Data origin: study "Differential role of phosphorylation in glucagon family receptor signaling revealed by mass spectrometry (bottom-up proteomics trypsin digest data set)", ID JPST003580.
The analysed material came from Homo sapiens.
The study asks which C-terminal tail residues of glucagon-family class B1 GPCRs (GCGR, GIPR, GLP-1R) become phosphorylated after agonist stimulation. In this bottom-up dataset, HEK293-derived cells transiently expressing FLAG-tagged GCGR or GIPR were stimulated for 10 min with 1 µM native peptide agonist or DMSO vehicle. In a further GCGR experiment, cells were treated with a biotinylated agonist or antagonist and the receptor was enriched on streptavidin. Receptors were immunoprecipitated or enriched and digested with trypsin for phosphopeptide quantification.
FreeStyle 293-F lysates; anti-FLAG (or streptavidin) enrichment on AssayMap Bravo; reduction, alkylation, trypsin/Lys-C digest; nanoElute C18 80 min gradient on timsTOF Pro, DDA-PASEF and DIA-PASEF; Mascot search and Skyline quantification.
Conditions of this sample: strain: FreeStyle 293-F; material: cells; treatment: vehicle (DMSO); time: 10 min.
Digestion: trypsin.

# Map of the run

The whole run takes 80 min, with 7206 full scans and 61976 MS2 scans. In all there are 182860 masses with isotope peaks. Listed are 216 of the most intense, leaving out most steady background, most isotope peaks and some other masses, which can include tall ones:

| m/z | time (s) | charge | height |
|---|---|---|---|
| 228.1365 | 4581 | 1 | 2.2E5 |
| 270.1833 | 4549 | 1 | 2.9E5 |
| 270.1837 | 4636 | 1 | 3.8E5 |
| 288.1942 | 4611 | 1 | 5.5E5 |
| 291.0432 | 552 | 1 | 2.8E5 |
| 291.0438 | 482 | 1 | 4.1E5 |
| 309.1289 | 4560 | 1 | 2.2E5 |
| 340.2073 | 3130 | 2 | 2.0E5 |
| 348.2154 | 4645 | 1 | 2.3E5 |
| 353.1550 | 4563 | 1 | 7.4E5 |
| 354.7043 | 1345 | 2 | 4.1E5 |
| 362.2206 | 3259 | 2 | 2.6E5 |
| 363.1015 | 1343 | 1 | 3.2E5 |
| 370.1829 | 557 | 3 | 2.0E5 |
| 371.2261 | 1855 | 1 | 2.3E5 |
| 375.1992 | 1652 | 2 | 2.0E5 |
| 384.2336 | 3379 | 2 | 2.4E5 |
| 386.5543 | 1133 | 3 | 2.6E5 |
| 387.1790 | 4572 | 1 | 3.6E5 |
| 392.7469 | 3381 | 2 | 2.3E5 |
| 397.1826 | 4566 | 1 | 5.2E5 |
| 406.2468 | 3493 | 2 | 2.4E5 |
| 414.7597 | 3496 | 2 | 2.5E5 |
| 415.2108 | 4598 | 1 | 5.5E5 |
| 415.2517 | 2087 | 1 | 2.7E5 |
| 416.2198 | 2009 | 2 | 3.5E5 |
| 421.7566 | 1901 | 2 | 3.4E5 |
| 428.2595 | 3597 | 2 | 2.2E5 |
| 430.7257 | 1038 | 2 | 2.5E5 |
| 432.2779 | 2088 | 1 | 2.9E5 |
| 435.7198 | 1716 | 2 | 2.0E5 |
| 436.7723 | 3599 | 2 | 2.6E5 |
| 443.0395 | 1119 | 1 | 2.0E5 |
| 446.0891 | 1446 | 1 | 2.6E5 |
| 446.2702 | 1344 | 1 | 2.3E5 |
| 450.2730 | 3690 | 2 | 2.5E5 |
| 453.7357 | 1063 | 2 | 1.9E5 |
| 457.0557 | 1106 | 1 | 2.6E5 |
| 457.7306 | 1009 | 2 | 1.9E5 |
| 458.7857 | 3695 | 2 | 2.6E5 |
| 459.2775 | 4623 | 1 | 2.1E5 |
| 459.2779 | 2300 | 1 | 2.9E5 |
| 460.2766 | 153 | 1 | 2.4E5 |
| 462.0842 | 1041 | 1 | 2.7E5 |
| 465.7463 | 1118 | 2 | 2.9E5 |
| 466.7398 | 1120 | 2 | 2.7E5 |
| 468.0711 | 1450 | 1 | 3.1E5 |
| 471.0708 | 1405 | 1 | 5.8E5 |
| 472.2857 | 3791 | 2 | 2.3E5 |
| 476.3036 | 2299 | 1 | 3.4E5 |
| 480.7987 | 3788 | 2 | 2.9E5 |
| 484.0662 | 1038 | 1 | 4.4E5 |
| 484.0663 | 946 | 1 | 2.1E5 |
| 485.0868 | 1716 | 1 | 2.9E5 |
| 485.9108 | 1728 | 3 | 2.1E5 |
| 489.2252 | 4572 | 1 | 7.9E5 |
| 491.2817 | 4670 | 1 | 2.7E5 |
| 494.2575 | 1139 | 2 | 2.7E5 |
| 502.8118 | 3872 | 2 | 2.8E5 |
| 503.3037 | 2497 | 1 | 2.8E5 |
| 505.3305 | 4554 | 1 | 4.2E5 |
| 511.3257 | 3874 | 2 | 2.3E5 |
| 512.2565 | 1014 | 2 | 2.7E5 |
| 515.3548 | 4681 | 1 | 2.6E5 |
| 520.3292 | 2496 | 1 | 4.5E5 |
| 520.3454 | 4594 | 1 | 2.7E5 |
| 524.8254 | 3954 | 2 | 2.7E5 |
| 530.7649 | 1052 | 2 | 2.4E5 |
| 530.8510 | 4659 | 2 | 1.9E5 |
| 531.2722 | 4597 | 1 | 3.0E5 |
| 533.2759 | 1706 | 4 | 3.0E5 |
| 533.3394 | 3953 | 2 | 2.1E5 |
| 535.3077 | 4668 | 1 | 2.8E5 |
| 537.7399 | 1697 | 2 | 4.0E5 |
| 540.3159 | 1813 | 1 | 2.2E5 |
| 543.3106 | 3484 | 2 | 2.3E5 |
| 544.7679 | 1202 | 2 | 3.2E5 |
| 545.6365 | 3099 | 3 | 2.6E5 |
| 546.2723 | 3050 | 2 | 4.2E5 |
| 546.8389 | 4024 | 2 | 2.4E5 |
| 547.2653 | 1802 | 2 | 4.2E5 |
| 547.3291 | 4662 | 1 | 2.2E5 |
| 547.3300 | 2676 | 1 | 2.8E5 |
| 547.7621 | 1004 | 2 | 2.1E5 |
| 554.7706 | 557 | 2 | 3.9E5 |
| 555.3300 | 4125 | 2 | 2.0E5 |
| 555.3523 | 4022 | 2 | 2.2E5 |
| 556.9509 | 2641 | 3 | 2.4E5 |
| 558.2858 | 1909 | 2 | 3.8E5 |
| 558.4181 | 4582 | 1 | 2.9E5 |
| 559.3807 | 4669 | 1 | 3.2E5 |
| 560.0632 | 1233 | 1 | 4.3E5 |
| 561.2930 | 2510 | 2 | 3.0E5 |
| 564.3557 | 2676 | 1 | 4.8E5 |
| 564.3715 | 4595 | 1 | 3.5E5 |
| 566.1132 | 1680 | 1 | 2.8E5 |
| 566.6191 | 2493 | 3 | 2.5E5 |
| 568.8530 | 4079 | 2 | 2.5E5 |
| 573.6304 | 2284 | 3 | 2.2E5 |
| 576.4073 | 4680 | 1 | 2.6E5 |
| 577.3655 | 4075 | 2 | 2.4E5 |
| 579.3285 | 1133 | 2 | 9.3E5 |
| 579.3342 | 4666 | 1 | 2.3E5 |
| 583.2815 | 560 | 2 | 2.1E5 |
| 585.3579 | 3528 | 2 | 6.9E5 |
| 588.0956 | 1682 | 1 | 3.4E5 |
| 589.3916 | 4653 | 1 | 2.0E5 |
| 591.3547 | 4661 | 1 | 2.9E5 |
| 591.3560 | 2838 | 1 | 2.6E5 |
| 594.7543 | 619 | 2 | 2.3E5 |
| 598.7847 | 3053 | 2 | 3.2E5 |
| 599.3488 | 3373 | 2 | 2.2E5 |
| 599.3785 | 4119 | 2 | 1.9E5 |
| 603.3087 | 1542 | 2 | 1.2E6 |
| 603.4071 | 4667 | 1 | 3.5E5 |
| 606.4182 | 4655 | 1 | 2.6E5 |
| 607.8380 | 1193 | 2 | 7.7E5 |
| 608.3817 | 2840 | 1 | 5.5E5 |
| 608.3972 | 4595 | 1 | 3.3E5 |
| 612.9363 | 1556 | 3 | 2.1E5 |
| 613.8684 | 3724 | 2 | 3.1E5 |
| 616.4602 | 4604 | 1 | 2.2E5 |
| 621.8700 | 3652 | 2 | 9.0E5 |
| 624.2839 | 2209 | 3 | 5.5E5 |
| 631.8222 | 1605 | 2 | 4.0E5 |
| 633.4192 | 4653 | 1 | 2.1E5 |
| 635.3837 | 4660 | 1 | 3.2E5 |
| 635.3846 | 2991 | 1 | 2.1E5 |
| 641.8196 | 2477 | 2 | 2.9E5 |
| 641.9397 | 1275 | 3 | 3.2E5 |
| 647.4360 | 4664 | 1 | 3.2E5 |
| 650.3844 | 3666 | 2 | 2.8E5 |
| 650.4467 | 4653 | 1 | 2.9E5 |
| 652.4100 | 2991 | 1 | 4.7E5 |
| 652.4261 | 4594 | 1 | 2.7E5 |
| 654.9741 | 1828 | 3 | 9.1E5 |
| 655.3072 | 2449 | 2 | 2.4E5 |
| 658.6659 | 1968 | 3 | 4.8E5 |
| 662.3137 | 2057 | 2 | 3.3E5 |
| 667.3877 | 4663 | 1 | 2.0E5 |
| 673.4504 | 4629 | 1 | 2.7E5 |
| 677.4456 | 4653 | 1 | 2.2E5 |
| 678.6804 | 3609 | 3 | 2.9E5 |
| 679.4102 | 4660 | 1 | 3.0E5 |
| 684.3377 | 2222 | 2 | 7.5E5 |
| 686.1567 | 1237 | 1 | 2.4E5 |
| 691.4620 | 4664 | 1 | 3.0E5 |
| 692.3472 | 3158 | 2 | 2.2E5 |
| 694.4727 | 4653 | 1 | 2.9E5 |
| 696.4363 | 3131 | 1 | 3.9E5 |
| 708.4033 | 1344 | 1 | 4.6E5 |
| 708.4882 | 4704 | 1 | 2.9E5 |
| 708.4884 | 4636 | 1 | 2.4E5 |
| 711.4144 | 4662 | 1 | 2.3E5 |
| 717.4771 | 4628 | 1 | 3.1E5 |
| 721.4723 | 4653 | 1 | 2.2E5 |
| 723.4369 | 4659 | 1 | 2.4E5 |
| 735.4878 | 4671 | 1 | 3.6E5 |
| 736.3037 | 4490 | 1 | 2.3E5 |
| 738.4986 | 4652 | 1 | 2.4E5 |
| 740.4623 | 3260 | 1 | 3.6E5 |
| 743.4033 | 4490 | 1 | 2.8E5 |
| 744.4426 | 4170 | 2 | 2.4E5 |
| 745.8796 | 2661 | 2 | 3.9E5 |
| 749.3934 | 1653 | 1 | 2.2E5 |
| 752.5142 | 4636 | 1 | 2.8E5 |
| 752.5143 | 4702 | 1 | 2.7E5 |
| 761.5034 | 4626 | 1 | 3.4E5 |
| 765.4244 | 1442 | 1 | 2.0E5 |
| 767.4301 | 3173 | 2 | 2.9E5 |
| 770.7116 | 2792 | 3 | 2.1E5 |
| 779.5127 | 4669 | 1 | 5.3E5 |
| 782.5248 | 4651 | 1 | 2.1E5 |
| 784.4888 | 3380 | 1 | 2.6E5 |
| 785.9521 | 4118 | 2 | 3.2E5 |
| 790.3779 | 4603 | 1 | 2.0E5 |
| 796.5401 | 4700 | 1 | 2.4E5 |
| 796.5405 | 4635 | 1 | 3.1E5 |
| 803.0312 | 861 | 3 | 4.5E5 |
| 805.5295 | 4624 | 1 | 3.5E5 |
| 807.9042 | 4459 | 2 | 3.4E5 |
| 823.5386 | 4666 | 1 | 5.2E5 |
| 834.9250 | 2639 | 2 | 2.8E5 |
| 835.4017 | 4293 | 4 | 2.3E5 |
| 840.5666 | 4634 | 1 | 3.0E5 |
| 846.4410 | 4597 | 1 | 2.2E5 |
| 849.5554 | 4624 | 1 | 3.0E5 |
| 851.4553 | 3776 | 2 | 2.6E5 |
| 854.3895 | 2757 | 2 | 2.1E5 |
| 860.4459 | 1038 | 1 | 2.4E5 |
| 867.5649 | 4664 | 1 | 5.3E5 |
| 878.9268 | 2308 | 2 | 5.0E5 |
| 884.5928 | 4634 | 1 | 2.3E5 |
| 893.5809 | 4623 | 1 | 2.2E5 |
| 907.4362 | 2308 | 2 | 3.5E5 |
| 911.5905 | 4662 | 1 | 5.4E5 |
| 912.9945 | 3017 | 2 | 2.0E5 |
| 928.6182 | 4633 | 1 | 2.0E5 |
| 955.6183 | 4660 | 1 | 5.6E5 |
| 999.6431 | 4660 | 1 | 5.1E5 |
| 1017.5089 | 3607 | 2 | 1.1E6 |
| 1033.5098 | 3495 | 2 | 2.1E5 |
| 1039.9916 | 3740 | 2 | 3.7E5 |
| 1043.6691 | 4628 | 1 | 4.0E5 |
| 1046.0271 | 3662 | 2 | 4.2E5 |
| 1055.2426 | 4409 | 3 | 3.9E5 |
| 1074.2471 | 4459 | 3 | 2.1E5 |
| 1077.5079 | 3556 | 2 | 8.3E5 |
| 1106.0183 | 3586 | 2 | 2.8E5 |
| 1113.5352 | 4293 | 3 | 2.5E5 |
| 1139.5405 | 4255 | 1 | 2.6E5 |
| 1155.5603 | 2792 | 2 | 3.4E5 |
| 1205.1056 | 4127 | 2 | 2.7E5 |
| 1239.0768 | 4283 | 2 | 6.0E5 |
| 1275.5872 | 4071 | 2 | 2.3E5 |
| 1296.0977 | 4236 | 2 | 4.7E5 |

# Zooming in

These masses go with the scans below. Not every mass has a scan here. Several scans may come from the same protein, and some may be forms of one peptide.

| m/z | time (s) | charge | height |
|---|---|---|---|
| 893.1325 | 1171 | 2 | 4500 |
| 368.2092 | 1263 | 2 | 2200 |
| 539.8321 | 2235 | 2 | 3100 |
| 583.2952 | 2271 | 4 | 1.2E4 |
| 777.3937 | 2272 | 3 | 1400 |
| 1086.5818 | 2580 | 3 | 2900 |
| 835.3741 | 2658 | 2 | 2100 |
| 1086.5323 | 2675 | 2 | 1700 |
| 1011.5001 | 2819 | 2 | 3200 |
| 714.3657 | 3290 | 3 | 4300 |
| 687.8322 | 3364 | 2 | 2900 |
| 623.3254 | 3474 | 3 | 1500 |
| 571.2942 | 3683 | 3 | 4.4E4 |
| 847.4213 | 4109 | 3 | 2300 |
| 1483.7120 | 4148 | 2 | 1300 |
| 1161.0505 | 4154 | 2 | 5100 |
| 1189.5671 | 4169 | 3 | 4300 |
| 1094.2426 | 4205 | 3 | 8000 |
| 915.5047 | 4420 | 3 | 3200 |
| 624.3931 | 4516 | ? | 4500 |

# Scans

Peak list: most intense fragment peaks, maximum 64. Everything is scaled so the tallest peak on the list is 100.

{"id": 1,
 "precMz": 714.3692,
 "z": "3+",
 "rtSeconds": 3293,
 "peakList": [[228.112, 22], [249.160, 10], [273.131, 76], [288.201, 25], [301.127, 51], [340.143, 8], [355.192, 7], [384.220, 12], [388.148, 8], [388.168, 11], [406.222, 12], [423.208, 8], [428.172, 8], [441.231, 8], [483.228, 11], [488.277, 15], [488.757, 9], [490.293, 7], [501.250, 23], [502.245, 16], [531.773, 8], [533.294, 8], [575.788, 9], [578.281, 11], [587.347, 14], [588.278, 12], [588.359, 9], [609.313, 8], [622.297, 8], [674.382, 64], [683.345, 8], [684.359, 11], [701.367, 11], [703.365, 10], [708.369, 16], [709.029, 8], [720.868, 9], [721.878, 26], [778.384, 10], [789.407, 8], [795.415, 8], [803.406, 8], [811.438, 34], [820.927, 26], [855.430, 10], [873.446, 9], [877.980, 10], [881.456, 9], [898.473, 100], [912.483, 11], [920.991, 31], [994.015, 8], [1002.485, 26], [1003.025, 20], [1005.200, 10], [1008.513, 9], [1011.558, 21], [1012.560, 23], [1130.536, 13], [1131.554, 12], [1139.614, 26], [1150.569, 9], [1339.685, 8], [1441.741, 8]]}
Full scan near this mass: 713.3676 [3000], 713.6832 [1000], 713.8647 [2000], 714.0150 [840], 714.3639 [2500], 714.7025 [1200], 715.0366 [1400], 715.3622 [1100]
Possible identities:
#1 HYSLSLTAEQLSHSVAELR [0.99]
Fragment annotation: 288.201 (y2), 488.277 (y4), 587.347 (y5), 674.382 (y6), 811.438 (y7), 406.222 (y7++), 898.473 (y8), 1011.558 (y9), 1139.614 (y10), 1339.685 (y12), 720.868 (y13++), 820.927 (y15++), 920.991 (y17++), 301.127 (b2), 388.168 (b3), 501.250 (b4), 588.278 (b5), 701.367 (b6), 873.446 (b8), 1002.485 (b9), 1130.536 (b10), 881.456 (y8-NH3), 441.231 (y8-NH3++), 912.483 (y17-NH3++), 994.015 (y18-NH3++), 483.228 (b4-H2O), 683.345 (b6-H2O), 855.430 (b8-H2O), 273.131 (a2), 708.369 (precursor-H2O+++), 1012.560 (y9 M+1)

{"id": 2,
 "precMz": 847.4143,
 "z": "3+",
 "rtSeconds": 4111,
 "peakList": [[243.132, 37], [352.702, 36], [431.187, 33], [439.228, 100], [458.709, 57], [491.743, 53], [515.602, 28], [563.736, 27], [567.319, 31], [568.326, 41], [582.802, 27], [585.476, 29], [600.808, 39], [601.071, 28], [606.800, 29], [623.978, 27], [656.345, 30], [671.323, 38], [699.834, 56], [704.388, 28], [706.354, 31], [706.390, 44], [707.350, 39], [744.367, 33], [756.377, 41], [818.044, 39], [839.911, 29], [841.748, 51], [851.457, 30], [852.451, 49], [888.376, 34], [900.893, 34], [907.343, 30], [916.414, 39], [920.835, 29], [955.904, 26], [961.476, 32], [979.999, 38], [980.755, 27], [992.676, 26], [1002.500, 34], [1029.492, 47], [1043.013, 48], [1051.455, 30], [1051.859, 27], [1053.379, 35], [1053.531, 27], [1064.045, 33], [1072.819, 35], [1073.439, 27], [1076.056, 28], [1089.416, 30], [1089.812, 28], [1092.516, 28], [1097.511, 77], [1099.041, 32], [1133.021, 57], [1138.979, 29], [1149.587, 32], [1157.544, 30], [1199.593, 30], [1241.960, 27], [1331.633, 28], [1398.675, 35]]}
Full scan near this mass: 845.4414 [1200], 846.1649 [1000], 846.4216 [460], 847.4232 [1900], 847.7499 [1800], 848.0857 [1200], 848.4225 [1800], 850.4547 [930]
Possible identities:
#1 (ac)-SNTQAERSIIGMIDMFHKYTR [0.99]
Fragment annotation: 439.228 (y3), 567.319 (y4), 704.388 (y5), 352.702 (y5++), 851.457 (y6), 491.743 (y7++), 1097.511 (y8), 671.323 (y10++), 1398.675 (y11), 699.834 (y11++), 756.377 (y12++), 916.414 (b8), 458.709 (b8++), 1029.492 (b9), 1199.593 (b11), 1133.021 (b19++), 1043.013 (b18-NH3++), 841.748 (precursor-NH3+++)

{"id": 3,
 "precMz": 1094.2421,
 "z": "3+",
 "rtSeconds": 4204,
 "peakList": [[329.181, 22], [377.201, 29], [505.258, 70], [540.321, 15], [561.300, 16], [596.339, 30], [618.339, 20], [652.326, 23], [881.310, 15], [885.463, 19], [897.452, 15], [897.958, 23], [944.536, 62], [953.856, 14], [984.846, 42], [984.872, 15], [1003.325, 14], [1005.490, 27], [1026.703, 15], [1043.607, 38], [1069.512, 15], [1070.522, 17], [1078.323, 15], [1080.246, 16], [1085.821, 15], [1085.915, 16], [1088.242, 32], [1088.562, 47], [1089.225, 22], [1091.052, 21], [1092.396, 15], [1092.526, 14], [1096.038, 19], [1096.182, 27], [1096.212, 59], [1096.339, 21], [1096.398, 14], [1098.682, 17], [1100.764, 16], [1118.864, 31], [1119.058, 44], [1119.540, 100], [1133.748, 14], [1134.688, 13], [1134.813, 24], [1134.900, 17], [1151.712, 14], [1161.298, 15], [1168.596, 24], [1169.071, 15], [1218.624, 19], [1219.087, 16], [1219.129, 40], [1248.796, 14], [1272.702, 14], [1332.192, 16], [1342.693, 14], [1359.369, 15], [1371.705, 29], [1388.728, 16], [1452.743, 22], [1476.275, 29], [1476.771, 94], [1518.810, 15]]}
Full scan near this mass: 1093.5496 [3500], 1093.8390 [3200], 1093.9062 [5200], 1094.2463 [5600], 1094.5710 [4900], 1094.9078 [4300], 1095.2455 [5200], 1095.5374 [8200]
Possible identities:
#1 TNLPLGPSIDTHGETFLSQEVVVNLLQETK selected as M+1 [0.85]
Fragment annotation: 377.201 (y3), 505.258 (y4), 618.339 (y5), 944.536 (y8), 1043.607 (y9), 1342.693 (y24++), 1476.275 (y27++), 329.181 (b3), 596.339 (b6), 652.326 (b13++), 897.452 (b17++), 1069.512 (b20++), 1119.058 (b21++), 1168.596 (b22++), 1088.242 (precursor-NH3+++), 897.958 (b17++ M+1), 1476.771 (y27++ M+1)

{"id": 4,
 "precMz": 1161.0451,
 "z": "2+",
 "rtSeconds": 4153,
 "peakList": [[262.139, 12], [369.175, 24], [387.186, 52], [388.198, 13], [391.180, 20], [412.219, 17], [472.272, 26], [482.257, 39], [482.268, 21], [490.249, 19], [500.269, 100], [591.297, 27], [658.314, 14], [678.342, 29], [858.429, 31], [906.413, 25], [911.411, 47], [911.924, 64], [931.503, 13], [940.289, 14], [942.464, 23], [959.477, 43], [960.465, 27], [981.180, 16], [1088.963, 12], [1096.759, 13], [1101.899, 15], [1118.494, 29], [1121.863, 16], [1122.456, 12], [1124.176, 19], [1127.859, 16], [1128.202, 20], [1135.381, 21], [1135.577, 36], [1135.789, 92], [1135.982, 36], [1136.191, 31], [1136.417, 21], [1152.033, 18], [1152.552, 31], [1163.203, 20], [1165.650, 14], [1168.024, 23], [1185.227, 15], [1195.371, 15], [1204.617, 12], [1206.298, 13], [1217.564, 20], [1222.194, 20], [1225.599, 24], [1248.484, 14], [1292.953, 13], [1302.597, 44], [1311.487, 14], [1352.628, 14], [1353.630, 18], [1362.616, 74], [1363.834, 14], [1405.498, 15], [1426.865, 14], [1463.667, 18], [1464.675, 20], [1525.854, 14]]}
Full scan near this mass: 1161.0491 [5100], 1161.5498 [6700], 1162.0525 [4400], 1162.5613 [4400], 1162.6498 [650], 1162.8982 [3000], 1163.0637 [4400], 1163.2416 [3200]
Possible identities:
#1 SLADLPNFTPFPDEWTVEDK [0.99]
Fragment annotation: 262.139 (y2), 391.180 (y3), 490.249 (y4), 591.297 (y5), 906.413 (y7), 1118.494 (y9), 1362.616 (y11), 1463.667 (y12), 911.411 (y15++), 387.186 (b4), 500.269 (b5), 858.429 (b8), 959.477 (b9), 369.175 (b4-H2O), 482.257 (b5-H2O), 472.272 (a5), 1152.033 (precursor-H2O++), 1464.675 (y12 M+1)

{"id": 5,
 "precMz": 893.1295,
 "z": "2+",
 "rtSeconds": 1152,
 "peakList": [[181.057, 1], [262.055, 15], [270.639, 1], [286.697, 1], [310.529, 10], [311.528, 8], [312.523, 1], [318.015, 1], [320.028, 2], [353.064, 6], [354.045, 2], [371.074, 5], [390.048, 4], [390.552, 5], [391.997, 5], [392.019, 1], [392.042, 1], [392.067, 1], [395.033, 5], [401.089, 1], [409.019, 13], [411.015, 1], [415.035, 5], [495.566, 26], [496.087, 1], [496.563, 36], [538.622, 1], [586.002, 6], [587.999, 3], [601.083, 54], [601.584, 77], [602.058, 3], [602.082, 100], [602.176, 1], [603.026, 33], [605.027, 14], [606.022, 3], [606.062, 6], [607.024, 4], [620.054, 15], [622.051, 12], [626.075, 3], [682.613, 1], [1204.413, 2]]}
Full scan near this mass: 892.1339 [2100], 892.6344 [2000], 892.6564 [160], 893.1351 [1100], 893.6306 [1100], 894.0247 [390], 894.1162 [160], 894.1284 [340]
Possible identities: none found

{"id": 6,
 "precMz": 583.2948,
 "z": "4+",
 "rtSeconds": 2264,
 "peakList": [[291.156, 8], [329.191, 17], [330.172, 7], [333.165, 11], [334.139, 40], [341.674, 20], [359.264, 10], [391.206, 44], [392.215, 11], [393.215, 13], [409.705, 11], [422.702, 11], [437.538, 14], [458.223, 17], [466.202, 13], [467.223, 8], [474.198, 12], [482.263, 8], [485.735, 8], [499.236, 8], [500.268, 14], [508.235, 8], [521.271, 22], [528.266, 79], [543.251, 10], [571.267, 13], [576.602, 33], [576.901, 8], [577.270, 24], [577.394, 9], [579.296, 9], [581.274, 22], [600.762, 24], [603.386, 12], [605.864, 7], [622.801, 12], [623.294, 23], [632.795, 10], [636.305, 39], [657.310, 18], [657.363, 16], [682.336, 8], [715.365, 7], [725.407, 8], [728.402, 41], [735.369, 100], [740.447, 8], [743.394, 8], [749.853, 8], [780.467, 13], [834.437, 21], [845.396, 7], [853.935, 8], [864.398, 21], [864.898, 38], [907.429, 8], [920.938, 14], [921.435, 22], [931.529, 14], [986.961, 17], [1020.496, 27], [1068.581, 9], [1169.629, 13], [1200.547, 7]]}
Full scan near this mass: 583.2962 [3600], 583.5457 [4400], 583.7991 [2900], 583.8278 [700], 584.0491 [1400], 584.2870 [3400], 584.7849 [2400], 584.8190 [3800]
Possible identities:
#1 SFRHPGYSTQTHVNDLMLVK [0.99]
Fragment annotation: 359.264 (y3), 603.386 (y5), 931.529 (y8), 1068.581 (y9), 1169.629 (y10), 743.394 (y13++), 391.206 (b3), 528.266 (b4), 682.336 (b6), 341.674 (b6++), 845.396 (b7), 581.274 (b10++), 467.223 (b12+++), 749.853 (b13++), 864.398 (b15++), 576.602 (b15+++), 920.938 (b16++), 333.165 (b6-NH3++), 508.235 (b9-H2O++), 622.801 (b11-H2O++), 623.294 (b11-NH3++), 500.268 (a4), 466.202 (int HVND), 474.198 (int NDLM), 864.898 (b15++ M+1), 921.435 (b16++ M+1)

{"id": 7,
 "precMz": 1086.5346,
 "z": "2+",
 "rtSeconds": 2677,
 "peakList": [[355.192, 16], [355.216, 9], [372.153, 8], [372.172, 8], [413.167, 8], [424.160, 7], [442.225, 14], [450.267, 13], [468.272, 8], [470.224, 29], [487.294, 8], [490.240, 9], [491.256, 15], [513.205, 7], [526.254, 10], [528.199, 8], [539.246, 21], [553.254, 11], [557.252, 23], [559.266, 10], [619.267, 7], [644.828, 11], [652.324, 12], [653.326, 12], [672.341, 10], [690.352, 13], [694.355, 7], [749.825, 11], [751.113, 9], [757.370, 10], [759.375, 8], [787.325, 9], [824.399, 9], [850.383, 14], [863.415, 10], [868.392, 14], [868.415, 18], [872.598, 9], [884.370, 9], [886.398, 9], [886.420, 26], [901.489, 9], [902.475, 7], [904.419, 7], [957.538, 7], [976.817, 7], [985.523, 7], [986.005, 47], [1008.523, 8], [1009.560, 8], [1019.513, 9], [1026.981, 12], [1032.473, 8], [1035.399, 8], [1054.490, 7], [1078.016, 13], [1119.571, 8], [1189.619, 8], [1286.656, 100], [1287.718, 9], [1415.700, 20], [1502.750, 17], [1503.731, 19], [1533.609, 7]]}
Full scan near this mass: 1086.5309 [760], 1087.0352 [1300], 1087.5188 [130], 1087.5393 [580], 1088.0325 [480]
Possible identities:
#1 DSPAVSLSEPATQQASLDVEK [0.90]
Fragment annotation: 1189.619 (y11), 1286.656 (y12), 1415.700 (y13), 1502.750 (y14), 985.523 (y19++), 470.224 (b5), 557.252 (b6), 757.370 (b8), 886.420 (b9), 1054.490 (b11), 539.246 (b6-H2O), 652.324 (b7-H2O), 868.415 (b9-H2O), 442.225 (a5), 1078.016 (precursor-NH3++)

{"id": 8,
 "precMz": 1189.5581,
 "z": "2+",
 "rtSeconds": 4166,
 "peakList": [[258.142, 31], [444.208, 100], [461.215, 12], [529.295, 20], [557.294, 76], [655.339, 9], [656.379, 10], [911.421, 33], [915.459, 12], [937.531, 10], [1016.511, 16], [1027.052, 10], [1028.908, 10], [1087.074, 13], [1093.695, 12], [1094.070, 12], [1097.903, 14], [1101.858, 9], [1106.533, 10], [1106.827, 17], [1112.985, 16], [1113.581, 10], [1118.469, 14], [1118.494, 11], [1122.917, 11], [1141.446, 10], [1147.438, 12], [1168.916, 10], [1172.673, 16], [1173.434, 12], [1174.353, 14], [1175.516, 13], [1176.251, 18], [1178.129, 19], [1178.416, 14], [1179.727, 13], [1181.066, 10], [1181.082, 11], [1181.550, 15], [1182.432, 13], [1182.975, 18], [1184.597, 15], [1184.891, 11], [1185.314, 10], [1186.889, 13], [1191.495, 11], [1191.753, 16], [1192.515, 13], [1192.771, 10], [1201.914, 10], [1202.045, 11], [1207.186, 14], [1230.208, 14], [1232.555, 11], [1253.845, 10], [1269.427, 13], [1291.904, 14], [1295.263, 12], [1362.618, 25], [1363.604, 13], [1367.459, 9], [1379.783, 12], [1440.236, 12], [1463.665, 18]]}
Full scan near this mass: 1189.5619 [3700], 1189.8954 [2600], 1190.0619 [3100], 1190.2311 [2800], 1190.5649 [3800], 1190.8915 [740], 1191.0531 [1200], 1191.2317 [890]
Possible identities:
#1 (cam)-SLADLPNFTPFPDEWTVEDK [0.40]
Fragment annotation: 1118.494 (y9), 1362.618 (y11), 1463.665 (y12), 911.421 (y15++), 258.142 (b2), 444.208 (b4), 557.294 (b5), 915.459 (b8), 1016.511 (b9), 529.295 (a5), 1181.066 (precursor-NH3++)

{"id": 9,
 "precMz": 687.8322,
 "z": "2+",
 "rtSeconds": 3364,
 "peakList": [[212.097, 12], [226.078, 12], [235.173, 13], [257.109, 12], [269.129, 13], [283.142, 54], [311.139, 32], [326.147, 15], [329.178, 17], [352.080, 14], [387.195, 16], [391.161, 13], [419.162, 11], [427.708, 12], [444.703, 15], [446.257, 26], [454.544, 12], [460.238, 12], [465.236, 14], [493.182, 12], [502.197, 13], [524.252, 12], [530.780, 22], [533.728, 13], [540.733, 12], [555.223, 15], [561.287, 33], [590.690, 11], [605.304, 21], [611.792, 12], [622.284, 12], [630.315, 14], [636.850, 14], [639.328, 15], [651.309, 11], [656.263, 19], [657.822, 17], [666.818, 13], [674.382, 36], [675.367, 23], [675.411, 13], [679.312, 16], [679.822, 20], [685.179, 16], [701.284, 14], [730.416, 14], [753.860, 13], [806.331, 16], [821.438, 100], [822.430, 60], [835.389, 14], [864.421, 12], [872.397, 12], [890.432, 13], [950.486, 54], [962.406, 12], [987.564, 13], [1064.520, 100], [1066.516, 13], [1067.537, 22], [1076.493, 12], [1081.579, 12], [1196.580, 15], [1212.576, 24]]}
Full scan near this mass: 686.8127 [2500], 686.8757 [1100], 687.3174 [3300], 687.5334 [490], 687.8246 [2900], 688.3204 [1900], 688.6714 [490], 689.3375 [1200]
Possible identities:
#1 YFNEFLDGELK [0.99]
Fragment annotation: 446.257 (y4), 561.287 (y5), 674.382 (y6), 821.438 (y7), 950.486 (y8), 1064.520 (y9), 311.139 (b2), 701.284 (b5), 329.178 (y6-NH3++), 524.252 (y9-NH3++), 283.142 (a2), 679.312 (precursor-NH3++), 391.161 (int FNE)

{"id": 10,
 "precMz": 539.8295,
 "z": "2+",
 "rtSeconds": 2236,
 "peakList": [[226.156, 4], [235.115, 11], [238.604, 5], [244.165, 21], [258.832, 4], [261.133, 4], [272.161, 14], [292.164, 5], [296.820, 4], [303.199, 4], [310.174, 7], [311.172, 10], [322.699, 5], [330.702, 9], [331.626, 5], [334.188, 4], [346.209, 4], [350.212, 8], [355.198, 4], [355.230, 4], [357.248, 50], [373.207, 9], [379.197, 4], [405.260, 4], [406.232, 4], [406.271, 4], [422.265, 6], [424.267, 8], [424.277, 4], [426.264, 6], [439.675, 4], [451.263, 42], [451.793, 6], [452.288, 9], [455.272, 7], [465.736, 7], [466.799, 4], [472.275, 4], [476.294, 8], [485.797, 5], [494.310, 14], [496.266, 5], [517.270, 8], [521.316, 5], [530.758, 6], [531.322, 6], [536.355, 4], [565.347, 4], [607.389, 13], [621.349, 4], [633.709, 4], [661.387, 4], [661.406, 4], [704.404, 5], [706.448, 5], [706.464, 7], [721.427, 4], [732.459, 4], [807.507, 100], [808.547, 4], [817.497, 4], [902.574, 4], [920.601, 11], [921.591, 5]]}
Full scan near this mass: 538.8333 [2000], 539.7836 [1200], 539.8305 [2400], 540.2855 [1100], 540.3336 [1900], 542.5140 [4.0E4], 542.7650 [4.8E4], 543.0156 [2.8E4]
Possible identities:
#1 (cam)-TLTVLHPLK [0.80]
Fragment annotation: 357.248 (y3), 494.310 (y4), 607.389 (y5), 706.464 (y6), 807.507 (y7), 920.601 (y8), 272.161 (b2), 373.207 (b3), 472.275 (b4), 476.294 (y4-H2O), 902.574 (y8-H2O), 451.793 (y8-H2O++), 452.288 (y8-NH3++), 355.198 (b3-H2O), 704.404 (b6-H2O), 244.165 (a2), 531.322 (precursor-NH3++), 451.263 (int TVLH)

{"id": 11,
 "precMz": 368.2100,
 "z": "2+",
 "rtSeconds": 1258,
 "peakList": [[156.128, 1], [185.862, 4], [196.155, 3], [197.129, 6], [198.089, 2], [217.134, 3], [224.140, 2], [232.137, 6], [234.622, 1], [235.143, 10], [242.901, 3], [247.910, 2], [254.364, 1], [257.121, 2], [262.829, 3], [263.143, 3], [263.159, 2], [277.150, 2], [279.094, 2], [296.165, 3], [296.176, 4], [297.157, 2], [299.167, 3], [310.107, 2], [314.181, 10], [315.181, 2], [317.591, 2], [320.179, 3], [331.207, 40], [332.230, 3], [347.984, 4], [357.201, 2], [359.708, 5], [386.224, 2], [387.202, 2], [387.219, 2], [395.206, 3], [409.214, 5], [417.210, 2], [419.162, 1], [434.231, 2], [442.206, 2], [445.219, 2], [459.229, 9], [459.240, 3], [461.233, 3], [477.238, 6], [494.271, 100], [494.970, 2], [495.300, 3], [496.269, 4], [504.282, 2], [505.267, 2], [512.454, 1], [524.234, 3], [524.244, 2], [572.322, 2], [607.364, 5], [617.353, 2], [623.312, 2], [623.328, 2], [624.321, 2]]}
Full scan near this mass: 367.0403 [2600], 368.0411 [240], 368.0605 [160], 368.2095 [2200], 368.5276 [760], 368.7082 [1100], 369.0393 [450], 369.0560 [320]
Possible identities: none found

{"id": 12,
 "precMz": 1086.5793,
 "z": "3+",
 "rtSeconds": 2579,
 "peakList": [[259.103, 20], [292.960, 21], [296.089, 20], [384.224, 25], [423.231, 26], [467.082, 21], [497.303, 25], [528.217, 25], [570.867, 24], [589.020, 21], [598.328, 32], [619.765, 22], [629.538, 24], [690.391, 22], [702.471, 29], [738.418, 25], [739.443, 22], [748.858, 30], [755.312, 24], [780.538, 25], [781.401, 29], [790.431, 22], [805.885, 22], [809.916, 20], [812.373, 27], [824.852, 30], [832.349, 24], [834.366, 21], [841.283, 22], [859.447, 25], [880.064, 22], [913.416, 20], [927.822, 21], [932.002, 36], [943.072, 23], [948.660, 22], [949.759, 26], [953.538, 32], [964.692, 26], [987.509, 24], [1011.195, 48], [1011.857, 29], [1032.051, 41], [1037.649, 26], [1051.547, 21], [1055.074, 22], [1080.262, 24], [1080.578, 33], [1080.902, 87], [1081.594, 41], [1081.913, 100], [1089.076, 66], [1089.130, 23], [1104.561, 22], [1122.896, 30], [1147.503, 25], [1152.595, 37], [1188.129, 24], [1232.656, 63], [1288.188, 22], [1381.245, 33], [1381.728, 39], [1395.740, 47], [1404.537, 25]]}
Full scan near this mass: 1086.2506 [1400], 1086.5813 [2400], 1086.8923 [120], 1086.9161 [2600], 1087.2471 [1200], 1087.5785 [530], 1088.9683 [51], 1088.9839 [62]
Possible identities:
#1 ILAAQGQLSAQGGAQPSVEAPAAPRPTATQLTR selected as M+1 [0.50]
Fragment annotation: 790.431 (y7), 690.391 (y13++), 932.002 (y18++), 1152.595 (y23++), 1188.129 (y24++), 1288.188 (y26++), 497.303 (b5), 953.538 (b10), 1081.594 (b11), 987.509 (y19-NH3++), 1051.547 (y21-NH3++), 1080.262 (precursor-H2O+++), 1080.578 (precursor-NH3+++)

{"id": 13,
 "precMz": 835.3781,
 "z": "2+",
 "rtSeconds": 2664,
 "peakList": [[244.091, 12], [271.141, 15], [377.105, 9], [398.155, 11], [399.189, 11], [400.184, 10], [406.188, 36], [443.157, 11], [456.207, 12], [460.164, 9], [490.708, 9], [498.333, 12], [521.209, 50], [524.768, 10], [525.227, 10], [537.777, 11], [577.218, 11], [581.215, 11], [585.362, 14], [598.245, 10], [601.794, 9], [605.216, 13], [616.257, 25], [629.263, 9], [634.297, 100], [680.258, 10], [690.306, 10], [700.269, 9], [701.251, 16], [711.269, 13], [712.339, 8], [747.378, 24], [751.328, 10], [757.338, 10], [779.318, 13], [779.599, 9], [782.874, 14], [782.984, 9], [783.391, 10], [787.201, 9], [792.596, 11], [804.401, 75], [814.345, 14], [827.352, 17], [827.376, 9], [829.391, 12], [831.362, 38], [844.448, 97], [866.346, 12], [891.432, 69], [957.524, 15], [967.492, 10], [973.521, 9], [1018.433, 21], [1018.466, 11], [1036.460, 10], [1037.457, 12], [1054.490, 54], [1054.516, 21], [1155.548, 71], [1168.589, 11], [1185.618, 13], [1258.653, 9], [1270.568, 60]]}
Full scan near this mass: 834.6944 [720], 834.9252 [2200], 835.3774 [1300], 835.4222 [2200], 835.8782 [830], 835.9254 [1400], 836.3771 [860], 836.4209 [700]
Possible identities:
#1 GVNEDTYSGILDC(cam)AR [0.99]
Fragment annotation: 406.188 (y3), 521.209 (y4), 634.297 (y5), 747.378 (y6), 804.401 (y7), 891.432 (y8), 1054.490 (y9), 1155.548 (y10), 1270.568 (y11), 757.338 (y13++), 271.141 (b3), 400.184 (b4), 616.257 (b6), 779.318 (b7), 866.346 (b8), 1036.460 (b10), 1037.457 (y9-NH3), 598.245 (b6-H2O), 1018.433 (b10-H2O), 751.328 (a7), 244.091 (int NE), 460.164 (int NEDT)

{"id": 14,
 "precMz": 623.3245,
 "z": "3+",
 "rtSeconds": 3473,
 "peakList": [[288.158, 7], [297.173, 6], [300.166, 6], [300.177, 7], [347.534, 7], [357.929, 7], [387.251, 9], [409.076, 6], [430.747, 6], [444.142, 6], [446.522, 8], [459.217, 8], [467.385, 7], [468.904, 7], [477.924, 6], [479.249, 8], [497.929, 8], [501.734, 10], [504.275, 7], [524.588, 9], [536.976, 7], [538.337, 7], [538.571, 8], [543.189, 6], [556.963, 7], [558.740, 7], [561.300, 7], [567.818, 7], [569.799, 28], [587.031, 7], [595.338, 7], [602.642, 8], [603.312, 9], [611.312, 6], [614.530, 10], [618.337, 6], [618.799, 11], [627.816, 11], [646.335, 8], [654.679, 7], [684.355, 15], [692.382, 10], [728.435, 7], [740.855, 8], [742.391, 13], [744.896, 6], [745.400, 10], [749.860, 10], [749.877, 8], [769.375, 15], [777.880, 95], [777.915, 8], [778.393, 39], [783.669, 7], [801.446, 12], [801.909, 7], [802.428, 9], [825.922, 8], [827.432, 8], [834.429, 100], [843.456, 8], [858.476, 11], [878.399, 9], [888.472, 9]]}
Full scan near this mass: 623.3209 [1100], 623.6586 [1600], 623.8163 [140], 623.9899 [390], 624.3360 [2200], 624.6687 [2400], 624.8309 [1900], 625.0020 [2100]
Possible identities:
#1 SIIGMIDMFHKYTRR [0.99]
Fragment annotation: 595.338 (y4), 430.747 (y6++), 504.275 (y7++), 569.799 (y8++), 777.880 (y12++), 834.429 (y13++), 769.375 (b13++), 843.456 (y6-NH3), 618.799 (y9-NH3++), 740.855 (y11-NH3++), 825.922 (y13-NH3++)

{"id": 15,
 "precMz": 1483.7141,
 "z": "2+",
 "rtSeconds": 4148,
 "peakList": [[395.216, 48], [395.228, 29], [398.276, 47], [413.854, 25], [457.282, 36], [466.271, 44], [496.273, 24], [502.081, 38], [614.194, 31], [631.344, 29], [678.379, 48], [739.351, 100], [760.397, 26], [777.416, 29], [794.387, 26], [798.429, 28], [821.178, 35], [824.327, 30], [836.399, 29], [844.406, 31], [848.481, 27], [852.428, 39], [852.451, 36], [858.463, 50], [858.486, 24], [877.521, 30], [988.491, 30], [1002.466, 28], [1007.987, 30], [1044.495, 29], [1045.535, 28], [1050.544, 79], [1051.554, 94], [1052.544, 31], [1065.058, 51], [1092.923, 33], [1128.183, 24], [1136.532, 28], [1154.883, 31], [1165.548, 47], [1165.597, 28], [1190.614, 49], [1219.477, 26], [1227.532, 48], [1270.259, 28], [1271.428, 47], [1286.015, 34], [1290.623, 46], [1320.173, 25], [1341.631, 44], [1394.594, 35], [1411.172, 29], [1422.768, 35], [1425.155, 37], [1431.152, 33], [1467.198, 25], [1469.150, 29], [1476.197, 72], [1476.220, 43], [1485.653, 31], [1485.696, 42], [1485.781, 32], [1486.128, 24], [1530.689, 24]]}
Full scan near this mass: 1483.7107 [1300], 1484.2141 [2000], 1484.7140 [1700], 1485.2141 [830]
Possible identities:
#1 SSLTIQFVEGQFVDSYDPTIENTFTK [0.90]
Fragment annotation: 395.228 (y3), 496.273 (y4), 739.351 (y6), 852.451 (y7), 1050.544 (y9), 1165.597 (y10), 1530.689 (y13), 777.416 (b7), 1190.614 (b11), 760.397 (b7-NH3), 858.463 (b8-H2O), 988.491 (b9-NH3), 1045.535 (b10-NH3), 1051.554 (y9 M+1)

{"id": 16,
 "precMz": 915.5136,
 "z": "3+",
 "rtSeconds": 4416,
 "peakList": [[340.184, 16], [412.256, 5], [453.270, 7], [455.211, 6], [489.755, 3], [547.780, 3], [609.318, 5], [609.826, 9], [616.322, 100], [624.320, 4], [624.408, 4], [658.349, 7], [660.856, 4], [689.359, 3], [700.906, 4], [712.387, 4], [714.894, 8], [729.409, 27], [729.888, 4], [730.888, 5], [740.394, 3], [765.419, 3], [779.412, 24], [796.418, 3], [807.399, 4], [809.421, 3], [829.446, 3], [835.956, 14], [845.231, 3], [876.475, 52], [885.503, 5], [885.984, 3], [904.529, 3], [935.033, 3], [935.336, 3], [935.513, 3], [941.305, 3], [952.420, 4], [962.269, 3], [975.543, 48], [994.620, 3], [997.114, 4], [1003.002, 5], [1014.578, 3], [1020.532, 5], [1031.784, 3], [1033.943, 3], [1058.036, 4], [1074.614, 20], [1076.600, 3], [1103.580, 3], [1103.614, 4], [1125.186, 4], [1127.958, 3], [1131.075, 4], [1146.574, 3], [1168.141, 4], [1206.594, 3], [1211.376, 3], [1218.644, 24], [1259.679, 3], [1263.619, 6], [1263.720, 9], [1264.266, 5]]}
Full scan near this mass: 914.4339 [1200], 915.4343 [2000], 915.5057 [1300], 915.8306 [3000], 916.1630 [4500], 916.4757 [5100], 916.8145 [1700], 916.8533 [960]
Possible identities:
#1 AQLVVIAH(cam)DVDPIELVVFLPALC(cam)R [0.60]
#2 AQLVVIAHD(cam)VDPIELVVFLPALC(cam)R [0.10]
Fragment annotation, taking the likeliest candidate: 616.322 (y5), 729.409 (y6), 876.475 (y7), 975.543 (y8), 1074.614 (y9), 412.256 (b4), 624.408 (b6), 1103.614 (b10), 1218.644 (b11), 609.826 (b11++), 658.349 (b12++), 714.894 (b13++), 779.412 (b14++), 835.956 (b15++), 885.503 (b16++), 935.033 (b17++), 712.387 (y6-NH3), 340.184 (int PIE), 453.270 (int PIEL), 455.211 (int DPIE)

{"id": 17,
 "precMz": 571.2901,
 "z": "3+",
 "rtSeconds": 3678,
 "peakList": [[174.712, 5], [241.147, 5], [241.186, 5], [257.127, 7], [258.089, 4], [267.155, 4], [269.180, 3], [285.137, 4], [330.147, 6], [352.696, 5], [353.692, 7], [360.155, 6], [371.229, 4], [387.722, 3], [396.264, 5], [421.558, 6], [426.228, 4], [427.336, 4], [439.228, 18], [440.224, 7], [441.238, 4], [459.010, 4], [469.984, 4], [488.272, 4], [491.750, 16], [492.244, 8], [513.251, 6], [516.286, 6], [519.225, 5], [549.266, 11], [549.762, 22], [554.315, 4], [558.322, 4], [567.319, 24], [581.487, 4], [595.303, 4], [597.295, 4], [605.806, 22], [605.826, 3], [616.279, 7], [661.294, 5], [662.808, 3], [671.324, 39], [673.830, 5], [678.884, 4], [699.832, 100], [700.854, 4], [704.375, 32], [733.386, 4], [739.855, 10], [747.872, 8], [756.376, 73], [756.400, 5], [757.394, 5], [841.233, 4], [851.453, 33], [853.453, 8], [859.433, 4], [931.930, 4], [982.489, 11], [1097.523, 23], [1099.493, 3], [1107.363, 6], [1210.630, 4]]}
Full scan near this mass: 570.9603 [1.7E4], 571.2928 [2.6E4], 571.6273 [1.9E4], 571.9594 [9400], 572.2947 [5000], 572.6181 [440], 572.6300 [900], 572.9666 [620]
Compared with scan 14, this peptide measures about 156.10 Da lighter. Shifted by that mass, divided by the ion's charge: scan 14's y4 to 439.228 (y3 here), y6++ to 352.696 (y5++ here), y7++ to 426.228 (y6++ here), y8++ to 491.750 (y7++ here), y12++ to 699.832 (y11++ here).
Possible identities:
#1 SIIGMIDMFHKYTR [0.99]
Fragment annotation: 439.228 (y3), 567.319 (y4), 704.375 (y5), 352.696 (y5++), 851.453 (y6), 426.228 (y6++), 982.489 (y7), 491.750 (y7++), 1097.523 (y8), 549.266 (y8++), 605.806 (y9++), 671.324 (y10++), 699.832 (y11++), 756.376 (y12++), 371.229 (b4), 597.295 (y9-NH3++), 662.808 (y10-NH3++), 747.872 (y12-NH3++), 360.155 (int MID)

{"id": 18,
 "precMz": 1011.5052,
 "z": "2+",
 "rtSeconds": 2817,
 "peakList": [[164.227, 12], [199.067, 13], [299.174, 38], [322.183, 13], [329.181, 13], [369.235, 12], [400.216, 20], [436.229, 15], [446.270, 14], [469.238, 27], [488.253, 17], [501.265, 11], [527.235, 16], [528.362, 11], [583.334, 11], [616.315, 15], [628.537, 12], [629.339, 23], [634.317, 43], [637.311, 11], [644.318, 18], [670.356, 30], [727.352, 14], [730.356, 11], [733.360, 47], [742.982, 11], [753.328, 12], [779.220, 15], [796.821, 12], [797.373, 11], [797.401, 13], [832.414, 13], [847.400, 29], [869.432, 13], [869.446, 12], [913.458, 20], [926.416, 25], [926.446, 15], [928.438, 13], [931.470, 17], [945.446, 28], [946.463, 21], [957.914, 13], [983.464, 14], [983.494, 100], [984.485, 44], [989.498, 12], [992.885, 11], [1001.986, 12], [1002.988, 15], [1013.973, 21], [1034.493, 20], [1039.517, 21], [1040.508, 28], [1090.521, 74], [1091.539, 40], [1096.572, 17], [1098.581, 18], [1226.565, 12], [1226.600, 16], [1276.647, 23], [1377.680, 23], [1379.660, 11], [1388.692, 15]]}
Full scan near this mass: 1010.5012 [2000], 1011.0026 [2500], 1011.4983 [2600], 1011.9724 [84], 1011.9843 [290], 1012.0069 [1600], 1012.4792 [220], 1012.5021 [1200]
Possible identities:
#1 (cam)-IQTSFYELPTDSHASLR [0.90]
Fragment annotation: 446.270 (y4), 583.334 (y5), 670.356 (y6), 983.494 (y9), 1096.572 (y10), 1388.692 (y12), 926.446 (y16++), 299.174 (b2), 400.216 (b3), 634.317 (b5), 797.373 (b6), 926.416 (b7), 1039.517 (b8), 469.238 (b4-H2O), 616.315 (b5-H2O), 1002.988 (precursor-NH3++)

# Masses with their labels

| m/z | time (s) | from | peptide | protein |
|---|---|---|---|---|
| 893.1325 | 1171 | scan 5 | unassigned | - |
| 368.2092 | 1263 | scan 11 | unassigned | - |
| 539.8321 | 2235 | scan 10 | (cam)-TLTVLHPLK (uncertain) | YIPF5, if the peptide is right |
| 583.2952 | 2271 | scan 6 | SFRHPGYSTQTHVNDLMLVK | KLK7 |
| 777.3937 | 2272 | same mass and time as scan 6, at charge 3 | SFRHPGYSTQTHVNDLMLVK | KLK7 |
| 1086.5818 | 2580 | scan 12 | ILAAQGQLSAQGGAQPSVEAPAAPRPTATQLTR selected as M+1 (only a guess) | SLC25A22, if the peptide is right |
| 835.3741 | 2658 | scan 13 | GVNEDTYSGILDC(cam)AR | SLC25A22 |
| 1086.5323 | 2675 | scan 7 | DSPAVSLSEPATQQASLDVEK | GSE1 |
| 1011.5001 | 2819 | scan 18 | (cam)-IQTSFYELPTDSHASLR | TNPO3 |
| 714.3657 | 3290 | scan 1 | HYSLSLTAEQLSHSVAELR | GSE1 |
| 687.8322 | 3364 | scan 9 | YFNEFLDGELK | EXOC5 |
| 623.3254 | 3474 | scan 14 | SIIGMIDMFHKYTRR | S100A7 |
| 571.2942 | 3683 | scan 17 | SIIGMIDMFHKYTR | S100A7 |
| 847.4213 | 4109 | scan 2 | (ac)-SNTQAERSIIGMIDMFHKYTR | S100A7 |
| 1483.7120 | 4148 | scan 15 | SSLTIQFVEGQFVDSYDPTIENTFTK | RHEB |
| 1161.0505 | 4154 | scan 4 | SLADLPNFTPFPDEWTVEDK | RCOR1 (or a close relative) |
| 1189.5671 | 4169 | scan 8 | (cam)-SLADLPNFTPFPDEWTVEDK (only a guess) | RCOR1 (or a close relative), if the peptide is right |
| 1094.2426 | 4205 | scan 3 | TNLPLGPSIDTHGETFLSQEVVVNLLQETK selected as M+1 | EXOC5 |
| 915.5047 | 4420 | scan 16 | AQLVVIAH(cam)DVDPIELVVFLPALC(cam)R (uncertain) | RPL7A, if the peptide is right |
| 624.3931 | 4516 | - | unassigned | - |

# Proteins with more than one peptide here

- Scans 1 and 7: 2 peptides of Genetic suppressor element 1 (GSE1, Q14687). These scans cover residues 912-932 and 1158-1176 of its 1217 residues.
- Scans 2, 14 and 17: 3 peptides of Protein S100-A7 (S100A7, P31151). These scans cover residues 2-23 of its 101 residues.
- Scans 3 and 9: 2 peptides of Exocyst complex component 5 (EXOC5, O00471). These scans cover residues 136-146 and 395-424 of its 708 residues.